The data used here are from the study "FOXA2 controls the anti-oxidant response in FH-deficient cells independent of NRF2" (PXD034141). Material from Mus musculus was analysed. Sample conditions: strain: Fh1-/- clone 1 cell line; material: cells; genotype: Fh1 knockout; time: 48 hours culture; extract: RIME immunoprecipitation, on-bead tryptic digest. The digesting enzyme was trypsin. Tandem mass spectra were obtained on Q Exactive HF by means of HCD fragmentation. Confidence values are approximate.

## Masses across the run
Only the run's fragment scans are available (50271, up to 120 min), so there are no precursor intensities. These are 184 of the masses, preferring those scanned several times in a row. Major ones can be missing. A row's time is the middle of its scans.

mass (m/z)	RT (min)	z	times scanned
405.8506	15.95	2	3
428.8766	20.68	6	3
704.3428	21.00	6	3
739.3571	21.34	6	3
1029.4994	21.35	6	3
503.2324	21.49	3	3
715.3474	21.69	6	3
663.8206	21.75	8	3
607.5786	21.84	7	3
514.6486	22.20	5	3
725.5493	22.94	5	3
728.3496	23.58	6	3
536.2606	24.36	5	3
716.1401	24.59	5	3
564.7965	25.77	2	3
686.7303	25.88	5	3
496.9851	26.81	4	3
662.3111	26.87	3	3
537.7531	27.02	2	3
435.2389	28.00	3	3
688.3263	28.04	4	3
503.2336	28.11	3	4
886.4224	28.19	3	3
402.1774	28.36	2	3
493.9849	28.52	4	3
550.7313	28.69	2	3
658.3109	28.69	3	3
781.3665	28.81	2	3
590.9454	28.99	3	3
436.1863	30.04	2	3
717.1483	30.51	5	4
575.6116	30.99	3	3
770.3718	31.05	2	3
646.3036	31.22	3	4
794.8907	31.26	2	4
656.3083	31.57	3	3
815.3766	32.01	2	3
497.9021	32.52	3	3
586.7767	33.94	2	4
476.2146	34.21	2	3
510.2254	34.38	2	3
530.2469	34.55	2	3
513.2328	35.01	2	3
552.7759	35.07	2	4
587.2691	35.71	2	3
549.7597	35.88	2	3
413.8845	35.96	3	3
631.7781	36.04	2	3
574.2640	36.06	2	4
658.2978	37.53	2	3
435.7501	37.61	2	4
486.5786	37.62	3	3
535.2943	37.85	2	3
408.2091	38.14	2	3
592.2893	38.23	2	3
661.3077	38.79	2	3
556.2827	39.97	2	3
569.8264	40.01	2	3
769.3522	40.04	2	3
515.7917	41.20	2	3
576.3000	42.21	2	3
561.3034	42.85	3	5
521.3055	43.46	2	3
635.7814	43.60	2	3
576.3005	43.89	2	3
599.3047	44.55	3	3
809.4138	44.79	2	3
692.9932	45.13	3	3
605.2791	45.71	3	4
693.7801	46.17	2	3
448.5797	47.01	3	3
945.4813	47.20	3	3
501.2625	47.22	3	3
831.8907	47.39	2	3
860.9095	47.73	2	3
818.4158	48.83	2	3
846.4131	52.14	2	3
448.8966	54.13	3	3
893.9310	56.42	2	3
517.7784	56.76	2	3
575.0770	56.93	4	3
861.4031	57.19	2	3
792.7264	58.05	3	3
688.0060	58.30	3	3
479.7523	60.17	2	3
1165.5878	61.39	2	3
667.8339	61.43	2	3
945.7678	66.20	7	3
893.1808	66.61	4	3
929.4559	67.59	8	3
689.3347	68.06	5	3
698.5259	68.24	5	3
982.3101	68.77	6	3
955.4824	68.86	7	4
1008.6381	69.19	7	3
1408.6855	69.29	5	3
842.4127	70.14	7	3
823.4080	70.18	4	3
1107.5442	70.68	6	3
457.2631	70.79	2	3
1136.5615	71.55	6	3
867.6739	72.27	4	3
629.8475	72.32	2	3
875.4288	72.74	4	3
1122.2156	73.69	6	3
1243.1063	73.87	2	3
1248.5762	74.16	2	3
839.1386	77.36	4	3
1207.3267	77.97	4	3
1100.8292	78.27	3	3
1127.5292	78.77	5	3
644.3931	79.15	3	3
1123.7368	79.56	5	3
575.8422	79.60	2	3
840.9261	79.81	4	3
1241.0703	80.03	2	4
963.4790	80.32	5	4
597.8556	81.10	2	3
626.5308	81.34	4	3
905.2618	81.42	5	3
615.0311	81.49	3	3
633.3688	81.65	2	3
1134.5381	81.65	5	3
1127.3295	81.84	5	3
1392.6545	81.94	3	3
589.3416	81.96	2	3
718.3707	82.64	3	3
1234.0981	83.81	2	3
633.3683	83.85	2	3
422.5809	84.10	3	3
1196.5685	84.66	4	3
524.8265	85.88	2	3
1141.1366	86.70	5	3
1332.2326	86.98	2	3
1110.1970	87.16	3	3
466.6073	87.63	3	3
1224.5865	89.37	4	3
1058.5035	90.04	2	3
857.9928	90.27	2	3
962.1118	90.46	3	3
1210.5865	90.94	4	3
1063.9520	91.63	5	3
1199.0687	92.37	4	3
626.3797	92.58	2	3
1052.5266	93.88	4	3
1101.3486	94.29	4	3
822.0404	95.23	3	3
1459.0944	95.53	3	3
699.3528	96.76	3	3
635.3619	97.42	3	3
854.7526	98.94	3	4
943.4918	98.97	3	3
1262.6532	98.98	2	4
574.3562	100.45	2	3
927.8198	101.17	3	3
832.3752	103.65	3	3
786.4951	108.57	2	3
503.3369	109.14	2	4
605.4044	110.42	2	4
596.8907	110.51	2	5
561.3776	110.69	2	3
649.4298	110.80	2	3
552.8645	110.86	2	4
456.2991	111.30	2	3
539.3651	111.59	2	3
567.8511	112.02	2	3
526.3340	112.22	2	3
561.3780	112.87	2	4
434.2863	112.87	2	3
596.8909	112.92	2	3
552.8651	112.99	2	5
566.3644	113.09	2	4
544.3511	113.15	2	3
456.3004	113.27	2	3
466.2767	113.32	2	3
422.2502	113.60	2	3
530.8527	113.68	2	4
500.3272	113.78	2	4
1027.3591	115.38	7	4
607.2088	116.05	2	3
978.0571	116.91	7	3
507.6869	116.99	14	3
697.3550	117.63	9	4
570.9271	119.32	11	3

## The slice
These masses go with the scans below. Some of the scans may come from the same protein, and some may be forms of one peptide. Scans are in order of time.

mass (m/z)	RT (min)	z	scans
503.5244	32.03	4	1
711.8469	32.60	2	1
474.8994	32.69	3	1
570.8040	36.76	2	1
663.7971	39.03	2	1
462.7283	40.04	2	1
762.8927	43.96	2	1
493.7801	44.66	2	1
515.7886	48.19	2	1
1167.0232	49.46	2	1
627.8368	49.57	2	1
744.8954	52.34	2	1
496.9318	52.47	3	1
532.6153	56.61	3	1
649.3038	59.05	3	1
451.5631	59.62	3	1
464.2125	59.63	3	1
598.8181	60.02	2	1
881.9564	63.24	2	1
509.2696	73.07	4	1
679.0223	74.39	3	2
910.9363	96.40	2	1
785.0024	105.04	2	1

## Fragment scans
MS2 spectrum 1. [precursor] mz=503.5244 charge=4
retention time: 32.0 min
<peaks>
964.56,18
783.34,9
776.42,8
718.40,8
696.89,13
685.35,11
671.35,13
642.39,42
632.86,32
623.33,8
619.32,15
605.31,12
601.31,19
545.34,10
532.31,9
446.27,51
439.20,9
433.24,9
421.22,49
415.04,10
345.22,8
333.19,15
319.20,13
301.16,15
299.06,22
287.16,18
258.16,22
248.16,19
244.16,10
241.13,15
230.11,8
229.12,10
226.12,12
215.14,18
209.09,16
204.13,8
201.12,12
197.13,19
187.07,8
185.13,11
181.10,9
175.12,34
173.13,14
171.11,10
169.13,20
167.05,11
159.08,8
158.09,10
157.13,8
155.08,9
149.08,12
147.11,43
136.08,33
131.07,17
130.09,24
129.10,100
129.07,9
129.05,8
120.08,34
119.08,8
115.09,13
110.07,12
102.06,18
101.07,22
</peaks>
Call: TRYPTQSGRPPQPVLASR (0.99)
Protein: ATP-dependent RNA helicase DDX24 (Ddx24, Q9ESV0)
Annotated peaks:
101.07: immonium Q
136.08: immonium Y
158.09: y1-NH3
175.12: y1
241.13: b2-NH3
258.16: b2
301.16: b5-H2O 2+
333.19: y3
421.22: b3
446.27: y4
545.34: y5
601.31: b5-H2O
619.32: b5
632.86: y12 2+
642.39: y6
685.35: b12 2+
696.89: y13 2+
964.56: y9

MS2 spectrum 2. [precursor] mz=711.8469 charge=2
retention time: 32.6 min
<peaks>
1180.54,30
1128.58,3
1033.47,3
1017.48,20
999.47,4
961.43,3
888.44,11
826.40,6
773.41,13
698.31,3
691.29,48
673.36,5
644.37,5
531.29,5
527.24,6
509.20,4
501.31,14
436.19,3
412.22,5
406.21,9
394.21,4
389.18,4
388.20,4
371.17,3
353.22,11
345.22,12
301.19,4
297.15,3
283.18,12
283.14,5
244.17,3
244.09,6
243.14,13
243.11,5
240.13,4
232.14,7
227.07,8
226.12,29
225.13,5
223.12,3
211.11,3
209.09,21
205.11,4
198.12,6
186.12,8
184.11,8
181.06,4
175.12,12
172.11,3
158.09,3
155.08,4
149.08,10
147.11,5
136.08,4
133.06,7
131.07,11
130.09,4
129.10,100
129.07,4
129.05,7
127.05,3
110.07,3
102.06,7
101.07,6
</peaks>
Call: NKYEDEINK(+114.03)R (0.90)
Protein: Keratin, type II cytoskeletal 8 (Krt8, P11679) (or a close relative)
Annotated peaks:
102.06: immonium E
136.08: immonium Y
158.09: y1-NH3
175.12: y1
225.13: b2-H2O
226.12: b2-NH3
243.14: b2
388.20: b3-H2O
389.18: b3-NH3
406.21: b3
531.29: y3
644.37: y4
773.41: y5
888.44: y6
999.47: y7-H2O
1017.48: y7
1180.54: y8

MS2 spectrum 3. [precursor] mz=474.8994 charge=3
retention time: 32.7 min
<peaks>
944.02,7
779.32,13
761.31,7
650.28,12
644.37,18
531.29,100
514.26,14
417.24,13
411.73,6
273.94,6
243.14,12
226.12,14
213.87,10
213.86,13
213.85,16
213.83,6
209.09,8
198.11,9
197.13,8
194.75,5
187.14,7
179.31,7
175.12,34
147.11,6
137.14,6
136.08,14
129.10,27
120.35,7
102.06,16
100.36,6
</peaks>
The same neutral mass as scan 2, at another charge and at about the same time. The peaks in common include scan 2's b2, y1, y3 and y4.
Call: NKYEDEINK(+114.03)R (0.90)
Protein: Keratin, type II cytoskeletal 8 (Krt8, P11679) (or a close relative)
Annotated peaks:
102.06: immonium E
136.08: immonium Y
175.12: y1
226.12: b2-NH3
243.14: b2
417.24: y2
514.26: y3-NH3
531.29: y3
644.37: y4
650.28: b5
761.31: b6-H2O
779.32: b6

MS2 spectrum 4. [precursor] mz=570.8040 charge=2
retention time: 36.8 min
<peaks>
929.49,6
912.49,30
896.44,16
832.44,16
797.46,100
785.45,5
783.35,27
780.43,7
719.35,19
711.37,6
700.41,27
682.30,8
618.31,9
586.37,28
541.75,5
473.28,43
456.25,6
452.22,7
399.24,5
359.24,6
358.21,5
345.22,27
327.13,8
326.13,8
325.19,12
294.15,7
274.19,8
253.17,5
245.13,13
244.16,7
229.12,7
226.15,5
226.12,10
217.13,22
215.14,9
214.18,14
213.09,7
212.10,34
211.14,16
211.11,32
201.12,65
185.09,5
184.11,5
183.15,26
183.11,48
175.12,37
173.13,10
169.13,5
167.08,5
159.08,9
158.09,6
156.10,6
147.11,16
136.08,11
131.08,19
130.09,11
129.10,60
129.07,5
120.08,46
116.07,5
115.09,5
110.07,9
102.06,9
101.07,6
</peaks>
Call: EVDPNIQAVR (0.99)
Protein: Keratin, type II cytoskeletal 8 (Krt8, P11679) (or a close relative)
Annotated peaks:
101.07: immonium Q
102.06: a1
158.09: y1-NH3
175.12: y1
184.11: int(PN-CO)
185.09: int(DP-CO)
201.12: a2
211.11: b2-H2O
212.10: int(PN)
213.09: int(DP)
229.12: b2
274.19: y2
325.19: int(PNI)
326.13: b3-H2O
327.13: int(DPN)
345.22: y3
399.24: y7 2+
456.25: y4-NH3
473.28: y4
586.37: y5
700.41: y6
780.43: y7-NH3
797.46: y7
912.49: y8

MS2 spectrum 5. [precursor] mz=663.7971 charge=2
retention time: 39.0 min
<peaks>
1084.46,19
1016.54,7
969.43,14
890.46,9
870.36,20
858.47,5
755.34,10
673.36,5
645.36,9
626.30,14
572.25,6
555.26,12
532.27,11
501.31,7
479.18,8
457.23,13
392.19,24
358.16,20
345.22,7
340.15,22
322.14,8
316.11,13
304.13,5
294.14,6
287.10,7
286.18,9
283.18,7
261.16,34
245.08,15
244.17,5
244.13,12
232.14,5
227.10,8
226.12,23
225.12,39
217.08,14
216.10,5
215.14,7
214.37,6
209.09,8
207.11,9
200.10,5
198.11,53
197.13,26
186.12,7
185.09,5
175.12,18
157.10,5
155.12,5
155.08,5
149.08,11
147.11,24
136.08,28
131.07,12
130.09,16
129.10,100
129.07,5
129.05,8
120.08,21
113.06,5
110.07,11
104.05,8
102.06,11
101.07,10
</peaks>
Call: K(+114.03)DVDEAYMNK (0.90)
Protein: Keratin, type II cytoskeletal 8 (Krt8, P11679) (or a close relative)
Annotated peaks:
102.06: immonium E
104.05: immonium M
129.10: y1-H2O
130.09: y1-NH3
136.08: immonium Y
147.11: y1
215.14: a1
244.13: y2-NH3
261.16: y2
316.11: int(DEA)
340.15: b2-H2O
358.16: b2
392.19: y3
457.23: b3
479.18: int(DEAY)
555.26: y4
572.25: b4
626.30: y5
755.34: y6
870.36: y7
969.43: y8
1084.46: y9

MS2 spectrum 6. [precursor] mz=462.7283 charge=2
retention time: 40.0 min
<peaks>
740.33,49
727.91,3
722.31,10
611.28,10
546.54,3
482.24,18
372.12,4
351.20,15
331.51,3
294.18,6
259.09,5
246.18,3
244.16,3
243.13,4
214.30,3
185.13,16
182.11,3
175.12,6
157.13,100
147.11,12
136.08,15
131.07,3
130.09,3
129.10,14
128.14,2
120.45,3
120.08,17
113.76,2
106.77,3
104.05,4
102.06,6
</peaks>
Call: AIEEMGFK (0.99)
Protein: ATP-dependent RNA helicase DDX18 (Ddx18, Q8K363)
Annotated peaks:
102.06: immonium E
104.05: immonium M
120.08: immonium F
129.10: y1-H2O
130.09: y1-NH3
147.11: y1
157.13: a2
185.13: b2
243.13: int(IE)
259.09: int(EE)
294.18: y2
351.20: y3
482.24: y4
611.28: y5
722.31: y6-H2O
740.33: y6

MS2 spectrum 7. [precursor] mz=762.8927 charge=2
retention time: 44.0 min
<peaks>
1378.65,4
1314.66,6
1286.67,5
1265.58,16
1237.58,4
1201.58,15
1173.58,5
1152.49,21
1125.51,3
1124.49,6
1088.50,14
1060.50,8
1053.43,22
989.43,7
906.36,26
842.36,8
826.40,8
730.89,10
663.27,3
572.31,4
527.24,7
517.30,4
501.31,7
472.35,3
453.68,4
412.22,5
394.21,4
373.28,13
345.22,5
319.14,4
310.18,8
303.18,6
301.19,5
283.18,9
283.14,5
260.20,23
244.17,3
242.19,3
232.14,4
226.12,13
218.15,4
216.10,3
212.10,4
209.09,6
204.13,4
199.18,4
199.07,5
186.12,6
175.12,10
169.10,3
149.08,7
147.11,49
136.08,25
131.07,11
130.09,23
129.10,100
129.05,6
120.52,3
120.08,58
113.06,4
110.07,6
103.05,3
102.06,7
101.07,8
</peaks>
Call: RTEM(+15.99)ENEFVLIK (0.99)
Protein: Keratin, type II cytoskeletal 8 (Krt8, P11679) (or a close relative)
Annotated peaks:
102.06: immonium E
120.08: immonium F
129.10: y1-H2O
130.09: y1-NH3
147.11: y1
242.19: y2-H2O
260.20: y2
373.28: y3
453.68: b7 2+
472.35: y4
663.27: b5
730.89: precursor-CH4SO 2+
842.36: b7-CH4SO
906.36: b7
989.43: b8-CH4SO
1053.43: b8
1088.50: b9-CH4SO
1152.49: b9
1201.58: b10-CH4SO
1237.58: a10
1265.58: b10
1314.66: b11-CH4SO
1378.65: b11

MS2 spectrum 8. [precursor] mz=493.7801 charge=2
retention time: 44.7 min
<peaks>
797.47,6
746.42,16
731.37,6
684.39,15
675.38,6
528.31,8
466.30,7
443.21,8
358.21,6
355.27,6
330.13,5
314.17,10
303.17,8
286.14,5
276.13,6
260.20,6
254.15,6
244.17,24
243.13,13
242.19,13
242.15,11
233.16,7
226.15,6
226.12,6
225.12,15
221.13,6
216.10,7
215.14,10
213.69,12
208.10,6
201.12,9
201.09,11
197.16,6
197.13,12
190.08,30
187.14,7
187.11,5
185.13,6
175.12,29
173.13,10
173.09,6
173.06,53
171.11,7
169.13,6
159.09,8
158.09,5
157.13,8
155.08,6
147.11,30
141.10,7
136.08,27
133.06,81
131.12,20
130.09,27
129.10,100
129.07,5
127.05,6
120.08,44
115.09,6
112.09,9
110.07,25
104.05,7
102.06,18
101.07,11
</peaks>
Call: LKLEAELGN (0.98)
Protein: Keratin, type II cytoskeletal 8 (Krt8, P11679) (or a close relative)
Annotated peaks:
102.06: immonium E
133.06: y1
173.06: y2-NH3
190.08: y2
242.19: b2
286.14: y3-NH3
303.17: y3
314.17: int(LEA)
330.13: int(EAE)
355.27: b3
443.21: int(LEAE)
466.30: b4-H2O
684.39: b6
797.47: b7

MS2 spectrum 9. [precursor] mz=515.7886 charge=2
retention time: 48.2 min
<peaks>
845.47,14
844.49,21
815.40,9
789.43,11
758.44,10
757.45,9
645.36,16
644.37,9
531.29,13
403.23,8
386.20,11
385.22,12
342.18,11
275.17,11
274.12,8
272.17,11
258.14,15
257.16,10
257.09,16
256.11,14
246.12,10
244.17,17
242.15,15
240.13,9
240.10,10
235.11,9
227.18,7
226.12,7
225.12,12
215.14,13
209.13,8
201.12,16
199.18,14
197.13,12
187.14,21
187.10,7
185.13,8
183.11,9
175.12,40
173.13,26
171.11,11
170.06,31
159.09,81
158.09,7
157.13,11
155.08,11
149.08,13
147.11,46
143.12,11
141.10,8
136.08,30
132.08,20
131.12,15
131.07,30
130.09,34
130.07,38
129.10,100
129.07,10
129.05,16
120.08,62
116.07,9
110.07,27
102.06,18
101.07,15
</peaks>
Call: WSLLQQQK (0.99)
Protein: Keratin, type II cytoskeletal 8 (Krt8, P11679) (or a close relative)
Annotated peaks:
101.07: immonium Q
129.10: y1-H2O
130.09: y1-NH3
147.11: y1
159.09: immonium W
246.12: a2
256.11: b2-H2O
257.16: y2-H2O
258.14: y2-NH3
274.12: b2
275.17: y2
385.22: y3-H2O
386.20: y3-NH3
403.23: y3
531.29: y4
644.37: y5
757.45: y6
844.49: y7

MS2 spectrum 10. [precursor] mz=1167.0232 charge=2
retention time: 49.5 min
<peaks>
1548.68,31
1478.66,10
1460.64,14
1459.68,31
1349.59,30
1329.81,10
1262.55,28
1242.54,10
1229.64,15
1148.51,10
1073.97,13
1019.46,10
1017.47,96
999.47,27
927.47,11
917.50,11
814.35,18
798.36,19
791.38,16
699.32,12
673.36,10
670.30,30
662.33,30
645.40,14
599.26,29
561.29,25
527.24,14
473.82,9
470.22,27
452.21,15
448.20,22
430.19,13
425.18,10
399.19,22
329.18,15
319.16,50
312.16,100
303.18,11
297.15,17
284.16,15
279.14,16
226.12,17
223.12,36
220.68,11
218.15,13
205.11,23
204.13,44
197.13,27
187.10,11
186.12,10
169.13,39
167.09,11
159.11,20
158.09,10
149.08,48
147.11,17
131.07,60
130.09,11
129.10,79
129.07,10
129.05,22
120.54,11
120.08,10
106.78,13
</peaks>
Call: SVPVDSAEAQSGGMPEETLEN(+0.98)GK (0.99)
Protein: ATP-dependent RNA helicase DDX18 (Ddx18, Q8K363)
Annotated peaks:
129.10: y1-H2O
130.09: y1-NH3
147.11: y1
159.11: a2
186.12: y2-H2O
204.13: y2
284.16: b3
312.16: int(PVD)
319.16: y3
399.19: int(PVDS)
430.19: y4-H2O
448.20: y4
470.22: int(PVDSA)
561.29: y5
599.26: int(PVDSAE)
662.33: y6
699.32: int(PEETLE)
791.38: y7
999.47: y9-H2O
1017.47: y9
1073.97: y21 2+
1148.51: y10
1262.55: y12
1349.59: y13
1548.68: y15

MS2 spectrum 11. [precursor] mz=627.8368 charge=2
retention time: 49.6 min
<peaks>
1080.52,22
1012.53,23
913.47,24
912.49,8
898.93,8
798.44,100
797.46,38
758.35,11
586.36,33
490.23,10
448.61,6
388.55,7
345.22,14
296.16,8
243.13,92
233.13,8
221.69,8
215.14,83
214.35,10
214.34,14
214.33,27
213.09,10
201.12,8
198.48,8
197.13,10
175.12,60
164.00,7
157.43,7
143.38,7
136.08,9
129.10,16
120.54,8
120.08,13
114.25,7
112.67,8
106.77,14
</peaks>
Against scan 4, this peptide measures about 114.07 Da heavier. Recurring here: that scan's y1, y3 and y5.
Call: LEVDPN(+0.98)IQAVR (0.95)
Protein: Keratin, type II cytoskeletal 8 (Krt8, P11679) (or a close relative)
Annotated peaks:
175.12: y1
213.09: int(DP)
215.14: a2
243.13: b2
345.22: y3
586.36: y5
798.44: y7
913.47: y8
1012.53: y9

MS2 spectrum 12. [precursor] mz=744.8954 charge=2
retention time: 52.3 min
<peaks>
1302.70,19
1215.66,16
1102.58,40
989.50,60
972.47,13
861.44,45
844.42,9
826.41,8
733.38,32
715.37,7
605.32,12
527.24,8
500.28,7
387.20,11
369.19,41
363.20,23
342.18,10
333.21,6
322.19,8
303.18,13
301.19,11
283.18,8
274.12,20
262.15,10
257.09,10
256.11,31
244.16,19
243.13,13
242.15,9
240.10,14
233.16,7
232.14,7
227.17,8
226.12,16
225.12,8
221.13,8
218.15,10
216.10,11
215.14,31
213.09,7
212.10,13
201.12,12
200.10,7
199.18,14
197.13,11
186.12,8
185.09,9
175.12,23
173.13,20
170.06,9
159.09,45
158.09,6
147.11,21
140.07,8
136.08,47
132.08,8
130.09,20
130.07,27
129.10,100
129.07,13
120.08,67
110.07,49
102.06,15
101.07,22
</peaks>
Compared with scan 9, this peptide measures about 458.21 Da heavier. The peaks in common include scan 9's b2. Moved by the same mass: that scan's y1 to 605.32 (y4 here), y2 to 733.38 (y5 here), y3 to 861.44 (y6 here), y4 to 989.50 (y7 here), y5 to 1102.58 (y8 here).
Call: WSLLQQQK(+114.03)TSR (0.90)
Protein: Keratin, type II cytoskeletal 8 (Krt8, P11679) (or a close relative)
Annotated peaks:
101.07: immonium Q
158.09: y1-NH3
159.09: immonium W
175.12: y1
256.11: b2-H2O
262.15: y2
274.12: b2
363.20: y3
369.19: b3-H2O
387.20: b3
500.28: b4
605.32: y4
715.37: y5-H2O
733.38: y5
844.42: y6-NH3
861.44: y6
972.47: y7-NH3
989.50: y7
1102.58: y8
1215.66: y9
1302.70: y10

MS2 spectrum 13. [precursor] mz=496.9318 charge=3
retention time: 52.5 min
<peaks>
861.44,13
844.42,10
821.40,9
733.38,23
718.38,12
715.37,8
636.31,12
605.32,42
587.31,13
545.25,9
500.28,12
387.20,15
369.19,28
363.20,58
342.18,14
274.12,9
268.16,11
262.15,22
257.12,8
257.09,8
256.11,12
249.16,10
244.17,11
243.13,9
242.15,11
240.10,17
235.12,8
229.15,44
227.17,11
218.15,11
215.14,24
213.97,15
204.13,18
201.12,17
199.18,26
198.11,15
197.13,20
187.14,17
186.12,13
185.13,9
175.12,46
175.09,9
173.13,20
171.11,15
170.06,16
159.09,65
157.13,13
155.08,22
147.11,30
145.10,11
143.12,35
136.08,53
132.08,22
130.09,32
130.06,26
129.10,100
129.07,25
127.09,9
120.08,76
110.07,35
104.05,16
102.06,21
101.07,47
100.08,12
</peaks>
Same neutral mass as scan 12, at another charge and at about the same time. Shared peaks include that scan's b3, b4, y1, y2, y3, y4, y5 and y6.
Call: WSLLQQQK(+114.03)TSR (0.90)
Protein: Keratin, type II cytoskeletal 8 (Krt8, P11679) (or a close relative)
Annotated peaks:
101.07: immonium Q
159.09: immonium W
175.12: y1
256.11: b2-H2O
262.15: y2
274.12: b2
363.20: y3
369.19: b3-H2O
387.20: b3
500.28: b4
587.31: y4-H2O
605.32: y4
715.37: y5-H2O
733.38: y5
844.42: y6-NH3
861.44: y6

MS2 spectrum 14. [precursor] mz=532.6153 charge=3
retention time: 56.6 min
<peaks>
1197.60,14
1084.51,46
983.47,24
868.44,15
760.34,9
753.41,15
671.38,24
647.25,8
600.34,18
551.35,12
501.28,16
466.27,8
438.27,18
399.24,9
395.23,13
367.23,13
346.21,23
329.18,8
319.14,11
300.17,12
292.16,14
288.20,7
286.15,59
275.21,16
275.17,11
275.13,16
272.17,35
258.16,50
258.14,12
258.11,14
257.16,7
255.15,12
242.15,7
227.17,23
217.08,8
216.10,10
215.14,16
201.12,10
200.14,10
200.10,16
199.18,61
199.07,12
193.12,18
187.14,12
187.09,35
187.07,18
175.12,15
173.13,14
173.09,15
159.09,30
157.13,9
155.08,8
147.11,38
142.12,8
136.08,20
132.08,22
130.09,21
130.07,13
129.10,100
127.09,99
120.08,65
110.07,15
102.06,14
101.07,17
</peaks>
Call: VWILTDDSDIYKK (0.99)
Protein: WD repeat-containing protein 75 (Wdr75, Q3U821)
Annotated peaks:
129.10: y1-H2O
130.09: y1-NH3
136.08: immonium Y
147.11: y1
159.09: immonium W
258.16: a2
275.21: y2
286.15: b2
399.24: b3
438.27: y3
551.35: y4
753.41: y6
868.44: y7
983.47: y8
1084.51: y9
1197.60: y10

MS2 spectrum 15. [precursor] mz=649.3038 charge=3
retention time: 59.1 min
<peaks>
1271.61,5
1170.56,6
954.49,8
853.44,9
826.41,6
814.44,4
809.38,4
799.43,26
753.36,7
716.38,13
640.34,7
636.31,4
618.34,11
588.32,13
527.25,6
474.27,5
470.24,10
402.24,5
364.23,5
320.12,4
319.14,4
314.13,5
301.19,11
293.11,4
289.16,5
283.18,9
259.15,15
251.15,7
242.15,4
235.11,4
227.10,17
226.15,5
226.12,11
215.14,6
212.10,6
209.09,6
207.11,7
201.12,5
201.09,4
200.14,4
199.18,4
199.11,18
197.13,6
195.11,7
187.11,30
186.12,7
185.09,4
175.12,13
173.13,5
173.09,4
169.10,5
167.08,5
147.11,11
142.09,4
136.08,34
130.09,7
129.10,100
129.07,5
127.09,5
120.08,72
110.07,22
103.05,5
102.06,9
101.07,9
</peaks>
Call: DVPESFTSETHQWLNR (0.99)
Protein: WD repeat-containing protein 75 (Wdr75, Q3U821)
Annotated peaks:
101.07: immonium Q
102.06: immonium E
110.07: immonium H
120.08: immonium F
175.12: y1
187.11: a2
289.16: y2
314.13: int(PES)
402.24: y3
588.32: y4
636.31: y10 2+
716.38: y5
753.36: y12 2+
853.44: y6
954.49: y7
1170.56: y9
1271.61: y10

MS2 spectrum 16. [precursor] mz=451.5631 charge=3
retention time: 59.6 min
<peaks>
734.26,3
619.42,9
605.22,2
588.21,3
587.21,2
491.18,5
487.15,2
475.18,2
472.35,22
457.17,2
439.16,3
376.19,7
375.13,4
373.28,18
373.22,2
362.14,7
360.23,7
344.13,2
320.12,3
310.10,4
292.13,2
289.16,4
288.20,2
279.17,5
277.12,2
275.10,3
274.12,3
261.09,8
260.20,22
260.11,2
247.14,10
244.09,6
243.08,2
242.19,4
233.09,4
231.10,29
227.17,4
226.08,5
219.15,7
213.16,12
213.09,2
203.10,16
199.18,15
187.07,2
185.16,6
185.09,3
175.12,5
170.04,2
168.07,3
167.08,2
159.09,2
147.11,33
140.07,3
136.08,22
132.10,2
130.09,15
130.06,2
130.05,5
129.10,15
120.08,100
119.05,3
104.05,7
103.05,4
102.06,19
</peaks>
Relative to scan 7, this peptide measures about 172.10 Da lighter. The peaks in common include scan 7's y1, y2, y3 and y4. Moved by the same mass: scan 7's b7 to 734.26 (b6 here).
Call: TEMENEFVLIK (0.99)
Protein: Keratin, type II cytoskeletal 8 (Krt8, P11679) (or a close relative)
Annotated peaks:
102.06: immonium E
104.05: immonium M
120.08: immonium F
129.10: y1-H2O
130.09: y1-NH3
147.11: y1
185.16: int(VL-CO)
199.18: int(LI-CO)
203.10: a2
213.09: b2-H2O
213.16: int(VL)
219.15: int(FV-CO)
226.08: int(EN-H2O)
227.17: int(LI)
231.10: b2
233.09: int(EM-CO)
242.19: y2-H2O
243.08: int(EM-H2O)
244.09: int(EN)
247.14: int(FV)
260.20: y2
261.09: int(EM)
277.12: int(EF)
344.13: b3-H2O
360.23: int(FVL)
362.14: b3
373.28: y3
375.13: int(MEN)
472.35: y4
491.18: b4
587.21: b5-H2O
605.22: b5
619.42: y5
734.26: b6

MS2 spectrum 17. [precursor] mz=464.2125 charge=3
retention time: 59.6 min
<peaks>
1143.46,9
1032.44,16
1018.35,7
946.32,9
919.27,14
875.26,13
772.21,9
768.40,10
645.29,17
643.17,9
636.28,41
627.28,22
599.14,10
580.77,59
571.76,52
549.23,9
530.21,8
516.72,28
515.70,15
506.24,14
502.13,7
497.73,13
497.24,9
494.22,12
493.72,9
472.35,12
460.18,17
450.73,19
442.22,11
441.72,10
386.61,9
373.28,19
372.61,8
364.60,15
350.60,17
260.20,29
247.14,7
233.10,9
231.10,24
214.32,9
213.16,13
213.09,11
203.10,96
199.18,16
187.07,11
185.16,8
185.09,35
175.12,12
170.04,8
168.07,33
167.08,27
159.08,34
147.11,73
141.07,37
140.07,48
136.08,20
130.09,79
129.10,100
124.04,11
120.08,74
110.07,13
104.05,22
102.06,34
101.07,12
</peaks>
Against scan 16, the neutral mass is about 37.95 Da heavier. Shared peaks include that scan's b2, y1, y2, y3 and y4. Moved by the same mass: scan 16's b6 to 772.21.
Call: TEMENEFVLIK, carrying a calcium ion in place of two protons (+37.947 Da) at an undetermined site (0.90)
Protein: Keratin, type II cytoskeletal 8 (Krt8, P11679) (or a close relative)
Annotated peaks:
102.06: immonium E
104.05: immonium M
120.08: immonium F
129.10: y1-H2O
130.09: y1-NH3
147.11: y1
185.16: int(VL-CO)
203.10: a2
213.09: b2-H2O
213.16: int(VL)
231.10: b2
247.14: int(FV)
260.20: y2
373.28: y3
441.72: y7-H2O 2+
442.22: y7-NH3 2+
450.73: y7 2+
472.35: y4
506.24: y8-H2O 2+
571.76: y9-H2O 2+
580.77: y9 2+
636.28: y10-H2O 2+
645.29: y10 2+
768.40: y6-H2O
772.21: b6
919.27: b7
1018.35: b8

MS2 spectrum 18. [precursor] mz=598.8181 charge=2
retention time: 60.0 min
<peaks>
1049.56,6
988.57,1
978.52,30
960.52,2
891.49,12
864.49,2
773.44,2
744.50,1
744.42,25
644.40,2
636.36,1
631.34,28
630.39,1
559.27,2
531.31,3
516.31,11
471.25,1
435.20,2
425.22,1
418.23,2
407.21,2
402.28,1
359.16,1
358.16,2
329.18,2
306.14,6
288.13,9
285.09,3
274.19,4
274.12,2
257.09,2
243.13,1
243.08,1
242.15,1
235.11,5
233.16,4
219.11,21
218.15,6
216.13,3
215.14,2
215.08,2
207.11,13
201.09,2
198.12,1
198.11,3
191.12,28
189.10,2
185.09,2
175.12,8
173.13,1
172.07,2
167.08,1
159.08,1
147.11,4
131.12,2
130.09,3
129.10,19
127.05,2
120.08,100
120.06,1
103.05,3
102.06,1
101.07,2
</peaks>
Call: FASFIDK(+114.03)VR (0.90)
Protein: Keratin, type II cytoskeletal 8 (Krt8, P11679) (or a close relative)
Annotated peaks:
120.08: immonium F
159.08: int(AS)
175.12: y1
191.12: a2
207.11: int(SF-CO)
219.11: b2
235.11: int(SF)
274.19: y2
288.13: b3-H2O
306.14: b3
358.16: int(DK(+114.03))
435.20: b4-H2O
471.25: int(IDK(+114.03))
516.31: y3
631.34: y4
744.42: y5
891.49: y6
960.52: y7-H2O
978.52: y7
1049.56: y8

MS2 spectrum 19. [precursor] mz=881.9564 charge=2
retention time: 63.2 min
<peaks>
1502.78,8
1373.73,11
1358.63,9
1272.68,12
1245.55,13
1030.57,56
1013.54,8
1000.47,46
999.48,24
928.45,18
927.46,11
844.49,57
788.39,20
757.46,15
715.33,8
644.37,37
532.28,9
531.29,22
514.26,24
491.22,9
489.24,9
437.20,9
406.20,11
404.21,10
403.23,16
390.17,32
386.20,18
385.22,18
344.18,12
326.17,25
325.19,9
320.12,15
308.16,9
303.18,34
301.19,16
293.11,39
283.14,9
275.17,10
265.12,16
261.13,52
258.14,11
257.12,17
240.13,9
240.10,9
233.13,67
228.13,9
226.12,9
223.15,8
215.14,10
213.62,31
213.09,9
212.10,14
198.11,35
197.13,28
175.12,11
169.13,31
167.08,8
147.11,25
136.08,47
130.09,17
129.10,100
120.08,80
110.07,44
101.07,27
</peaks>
Relative to scan 9, this peptide measures about 732.34 Da heavier. The peaks in common include scan 9's y1, y2, y3, y4, y5, y6 and y7.
Call: M(+15.99)LETK(+114.03)WSLLQQQK (0.90)
Protein: Keratin, type II cytoskeletal 8 (Krt8, P11679) (or a close relative)
Annotated peaks:
101.07: immonium Q
129.10: y1-H2O
130.09: y1-NH3
147.11: y1
197.13: b2-CH4SO
233.13: a2
258.14: y2-NH3
261.13: b2
275.17: y2
326.17: b3-CH4SO
344.18: int(LET)
385.22: y3-H2O
386.20: y3-NH3
390.17: b3
403.23: y3
491.22: b4
514.26: y4-NH3
531.29: y4
644.37: y5
715.33: b5-H2O
757.46: y6
844.49: y7
1013.54: y8-NH3
1030.57: y8
1272.68: y9
1373.73: y10
1502.78: y11

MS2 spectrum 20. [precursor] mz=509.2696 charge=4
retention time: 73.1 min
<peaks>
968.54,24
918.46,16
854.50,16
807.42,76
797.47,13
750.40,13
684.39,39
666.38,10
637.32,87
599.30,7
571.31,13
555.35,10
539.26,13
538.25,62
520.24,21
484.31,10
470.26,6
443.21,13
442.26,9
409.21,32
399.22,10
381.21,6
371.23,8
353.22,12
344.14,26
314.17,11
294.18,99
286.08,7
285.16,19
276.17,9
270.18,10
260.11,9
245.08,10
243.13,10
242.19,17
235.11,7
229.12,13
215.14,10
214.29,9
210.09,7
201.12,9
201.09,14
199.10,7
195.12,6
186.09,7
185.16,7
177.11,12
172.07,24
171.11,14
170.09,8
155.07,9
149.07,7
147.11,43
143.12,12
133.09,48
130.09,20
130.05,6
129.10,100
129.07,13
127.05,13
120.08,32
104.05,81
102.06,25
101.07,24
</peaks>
Relative to scan 8, the neutral mass is about 1047.50 Da heavier. The peaks in common include that scan's b2, b6 and b7.
Call: LKLEAELGNMQGLVEDFK (0.98)
Protein: Keratin, type II cytoskeletal 8 (Krt8, P11679) (or a close relative)
Annotated peaks:
101.07: immonium Q
102.06: immonium E
104.05: immonium M
120.08: immonium F
129.10: y1-H2O
130.09: y1-NH3
143.12: int(LG-CO)
147.11: y1
171.11: int(LG)
172.07: int(GN)
186.09: int(QG)
201.09: int(EA)
201.12: int(VE-CO)
215.14: int(LE-CO)
229.12: int(VE)
242.19: b2
243.13: int(LE)
245.08: int(ED)
260.11: int(MQ)
270.18: int(GLV)
276.17: y2-H2O
285.16: int(LGN)
294.18: y2
314.17: int(LEA)
344.14: int(VED)
353.22: int(KLE-H2O)
371.23: int(KLE)
399.22: int(GLVE)
409.21: y3
442.26: int(KLEA)
443.21: int(LEAE)
484.31: b4
520.24: y4-H2O
538.25: y4
555.35: b5
637.32: y5
666.38: b6-H2O
684.39: b6
750.40: y6
797.47: b7
807.42: y7
854.50: b8
918.46: y8-NH3
968.54: b9

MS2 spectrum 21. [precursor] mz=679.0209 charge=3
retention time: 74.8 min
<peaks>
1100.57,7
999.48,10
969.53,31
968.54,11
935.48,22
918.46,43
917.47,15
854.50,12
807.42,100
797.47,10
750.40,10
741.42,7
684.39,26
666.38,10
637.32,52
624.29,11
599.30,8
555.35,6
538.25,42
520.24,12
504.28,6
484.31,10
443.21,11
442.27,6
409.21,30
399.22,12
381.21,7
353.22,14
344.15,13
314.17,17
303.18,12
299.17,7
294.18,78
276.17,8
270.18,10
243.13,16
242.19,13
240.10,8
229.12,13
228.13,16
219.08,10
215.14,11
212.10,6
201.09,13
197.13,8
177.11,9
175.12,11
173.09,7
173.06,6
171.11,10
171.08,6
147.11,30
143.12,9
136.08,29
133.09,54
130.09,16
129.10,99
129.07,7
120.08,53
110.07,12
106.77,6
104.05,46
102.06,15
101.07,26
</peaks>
Relative to scan 20, this peptide measures about 0.99 Da heavier. Recurring here: that scan's b8, y1, y2, y3, y4, y5, y6 and y7. Moved by the same mass: that scan's b9 to 969.53.
Call: LKLEAELGN(+0.98)MQGLVEDFK (0.70); else LKLEAELGNMQGLVEDFK selected as M+1 (0.25)
Protein: Keratin, type II cytoskeletal 8 (Krt8, P11679) (or a close relative)
Annotated peaks for the first candidate:
101.07: immonium Q
102.06: immonium E
104.05: immonium M
120.08: immonium F
129.10: y1-H2O
130.09: y1-NH3
143.12: int(LG-CO)
147.11: y1
171.11: int(LG)
173.06: int(GN(+0.98))
173.09: int(EA-CO)
201.09: int(EA)
215.14: int(LE-CO)
229.12: int(VE)
242.19: b2
243.13: int(LE)
270.18: int(GLV)
276.17: y2-H2O
294.18: y2
299.17: int(QGL)
314.17: int(LEA)
344.15: int(VED)
399.22: int(GLVE)
409.21: y3
442.27: int(KLEA)
443.21: int(LEAE)
484.31: b4
520.24: y4-H2O
538.25: y4
555.35: b5
637.32: y5
666.38: b6-H2O
684.39: b6
750.40: y6
797.47: b7
807.42: y7
854.50: b8
917.47: y8-H2O
918.46: y8-NH3
935.48: y8
969.53: b9
1100.57: b10

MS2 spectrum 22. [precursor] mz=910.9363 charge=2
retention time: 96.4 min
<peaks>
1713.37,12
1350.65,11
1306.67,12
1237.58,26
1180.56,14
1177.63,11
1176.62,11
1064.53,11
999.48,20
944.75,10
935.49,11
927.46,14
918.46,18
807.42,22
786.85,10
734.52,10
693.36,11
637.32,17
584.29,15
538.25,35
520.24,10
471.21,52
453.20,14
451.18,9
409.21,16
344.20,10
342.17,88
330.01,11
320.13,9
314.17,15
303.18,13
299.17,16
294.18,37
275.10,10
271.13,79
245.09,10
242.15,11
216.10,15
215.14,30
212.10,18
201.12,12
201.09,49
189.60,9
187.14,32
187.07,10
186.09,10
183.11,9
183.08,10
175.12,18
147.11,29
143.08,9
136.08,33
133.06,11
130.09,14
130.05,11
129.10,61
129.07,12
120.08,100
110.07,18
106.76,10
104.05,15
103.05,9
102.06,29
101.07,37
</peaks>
Against scan 20, the neutral mass is about 213.19 Da lighter. Shared peaks include scan 20's y1, y2, y3, y4, y5 and y7. Shifted by that mass: scan 20's b4 to 271.13 (b2 here), b5 to 342.17 (b3 here), b6 to 471.21 (b4 here), b7 to 584.29 (b5 here).
Call: (+27.99)-LEAELGNMQGLVEDFK (0.85); else another sequence or form (0.15)
Protein: Keratin, type II cytoskeletal 8 (Krt8, P11679) (or a close relative)
Annotated peaks:
101.07: immonium Q
102.06: immonium E
104.05: immonium M
120.08: immonium F
129.10: y1-H2O
130.09: y1-NH3
147.11: y1
183.08: int(EA-H2O)
186.09: int(QG)
201.09: int(EA)
271.13: b2
294.18: y2
299.17: int(QGL)
314.17: a3
342.17: b3
409.21: y3
453.20: b4-H2O
471.21: b4
520.24: y4-H2O
538.25: y4
584.29: b5
637.32: y5
807.42: y7
918.46: y8-NH3
1180.56: y10
1237.58: y11

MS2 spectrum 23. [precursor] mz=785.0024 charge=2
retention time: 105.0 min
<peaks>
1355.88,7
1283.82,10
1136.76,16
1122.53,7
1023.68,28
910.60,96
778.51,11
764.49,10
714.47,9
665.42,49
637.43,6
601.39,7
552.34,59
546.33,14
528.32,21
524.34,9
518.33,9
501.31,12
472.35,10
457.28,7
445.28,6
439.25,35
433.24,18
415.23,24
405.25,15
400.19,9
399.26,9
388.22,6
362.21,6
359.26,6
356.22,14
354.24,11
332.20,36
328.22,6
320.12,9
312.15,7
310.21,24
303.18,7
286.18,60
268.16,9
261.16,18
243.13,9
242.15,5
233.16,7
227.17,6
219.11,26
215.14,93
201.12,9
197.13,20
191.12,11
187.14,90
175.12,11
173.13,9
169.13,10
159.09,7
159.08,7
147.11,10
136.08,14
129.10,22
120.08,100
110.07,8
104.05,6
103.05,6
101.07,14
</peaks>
Call: TLAFLIPVIELIVK (0.99)
Protein: ATP-dependent RNA helicase DDX18 (Ddx18, Q8K363)
Annotated peaks:
120.08: immonium F
129.10: y1-H2O
147.11: y1
187.14: a2
191.12: int(AF-CO)
197.13: b2-H2O
215.14: b2
219.11: int(AF)
227.17: int(LI)
233.16: int(FL-CO)
243.13: int(IE)
261.16: int(FL)
268.16: b3-H2O
286.18: b3
310.21: int(IPV)
332.20: int(LAF)
356.22: int(IEL)
359.26: y3
405.25: a4
415.23: b4-H2O
433.24: b4
439.25: int(PVIE)
445.28: int(LAFL)
472.35: y4
518.33: a5
528.32: b5-H2O
546.33: b5
552.34: int(PVIEL)
601.39: y5
665.42: int(PVIELI)
714.47: y6
910.60: y8
1023.68: y9
1136.76: y10
1283.82: y11

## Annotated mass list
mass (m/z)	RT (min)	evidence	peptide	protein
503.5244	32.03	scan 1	TRYPTQSGRPPQPVLASR	Ddx24
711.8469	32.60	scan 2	NKYEDEINK(+114.03)R	Krt8 (or a close relative)
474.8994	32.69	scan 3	NKYEDEINK(+114.03)R	Krt8 (or a close relative)
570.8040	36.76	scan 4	EVDPNIQAVR	Krt8 (or a close relative)
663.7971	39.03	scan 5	K(+114.03)DVDEAYMNK	Krt8 (or a close relative)
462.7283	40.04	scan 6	AIEEMGFK	Ddx18
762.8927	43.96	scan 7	RTEM(+15.99)ENEFVLIK	Krt8 (or a close relative)
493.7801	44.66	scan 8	LKLEAELGN	Krt8 (or a close relative)
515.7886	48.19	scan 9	WSLLQQQK	Krt8 (or a close relative)
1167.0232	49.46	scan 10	SVPVDSAEAQSGGMPEETLEN(+0.98)GK	Ddx18
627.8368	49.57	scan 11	LEVDPN(+0.98)IQAVR	Krt8 (or a close relative)
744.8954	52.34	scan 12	WSLLQQQK(+114.03)TSR	Krt8 (or a close relative)
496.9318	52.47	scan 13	WSLLQQQK(+114.03)TSR	Krt8 (or a close relative)
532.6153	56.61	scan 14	VWILTDDSDIYKK	Wdr75
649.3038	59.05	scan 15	DVPESFTSETHQWLNR	Wdr75
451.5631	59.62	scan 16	TEMENEFVLIK	Krt8 (or a close relative)
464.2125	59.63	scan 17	TEMENEFVLIK with a calcium ion in place of two protons (+37.947 Da) (unlocalised)	Krt8 (or a close relative)
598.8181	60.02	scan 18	FASFIDK(+114.03)VR	Krt8 (or a close relative)
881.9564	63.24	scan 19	M(+15.99)LETK(+114.03)WSLLQQQK	Krt8 (or a close relative)
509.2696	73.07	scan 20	LKLEAELGNMQGLVEDFK	Krt8 (or a close relative)
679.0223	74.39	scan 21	LKLEAELGN(+0.98)MQGLVEDFK (uncertain)	Krt8 (or a close relative)
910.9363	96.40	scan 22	(+27.99)-LEAELGNMQGLVEDFK	Krt8 (or a close relative)
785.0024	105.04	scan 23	TLAFLIPVIELIVK	Ddx18

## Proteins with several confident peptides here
- Scans 2, 3, 4, 5, 7, 8, 9, 11, 12, 13, 16, 17, 18, 19, 20, 21 and 22: 13 peptides of Keratin, type II cytoskeletal 8 (Krt8, P11679). These scans cover residues 84-94, 108-116, 124-139 and 165-213 of its 490 residues. 2 of the peptides could also come from a close relative.
- Scans 6, 10 and 23: 3 peptides of ATP-dependent RNA helicase DDX18 (Ddx18, Q8K363). These scans cover residues 60-82, 183-190 and 220-233 of its 660 residues.
- Scans 14 and 15: 2 peptides of WD repeat-containing protein 75 (Wdr75, Q3U821). These scans cover residues 471-483 and 637-652 of its 830 residues.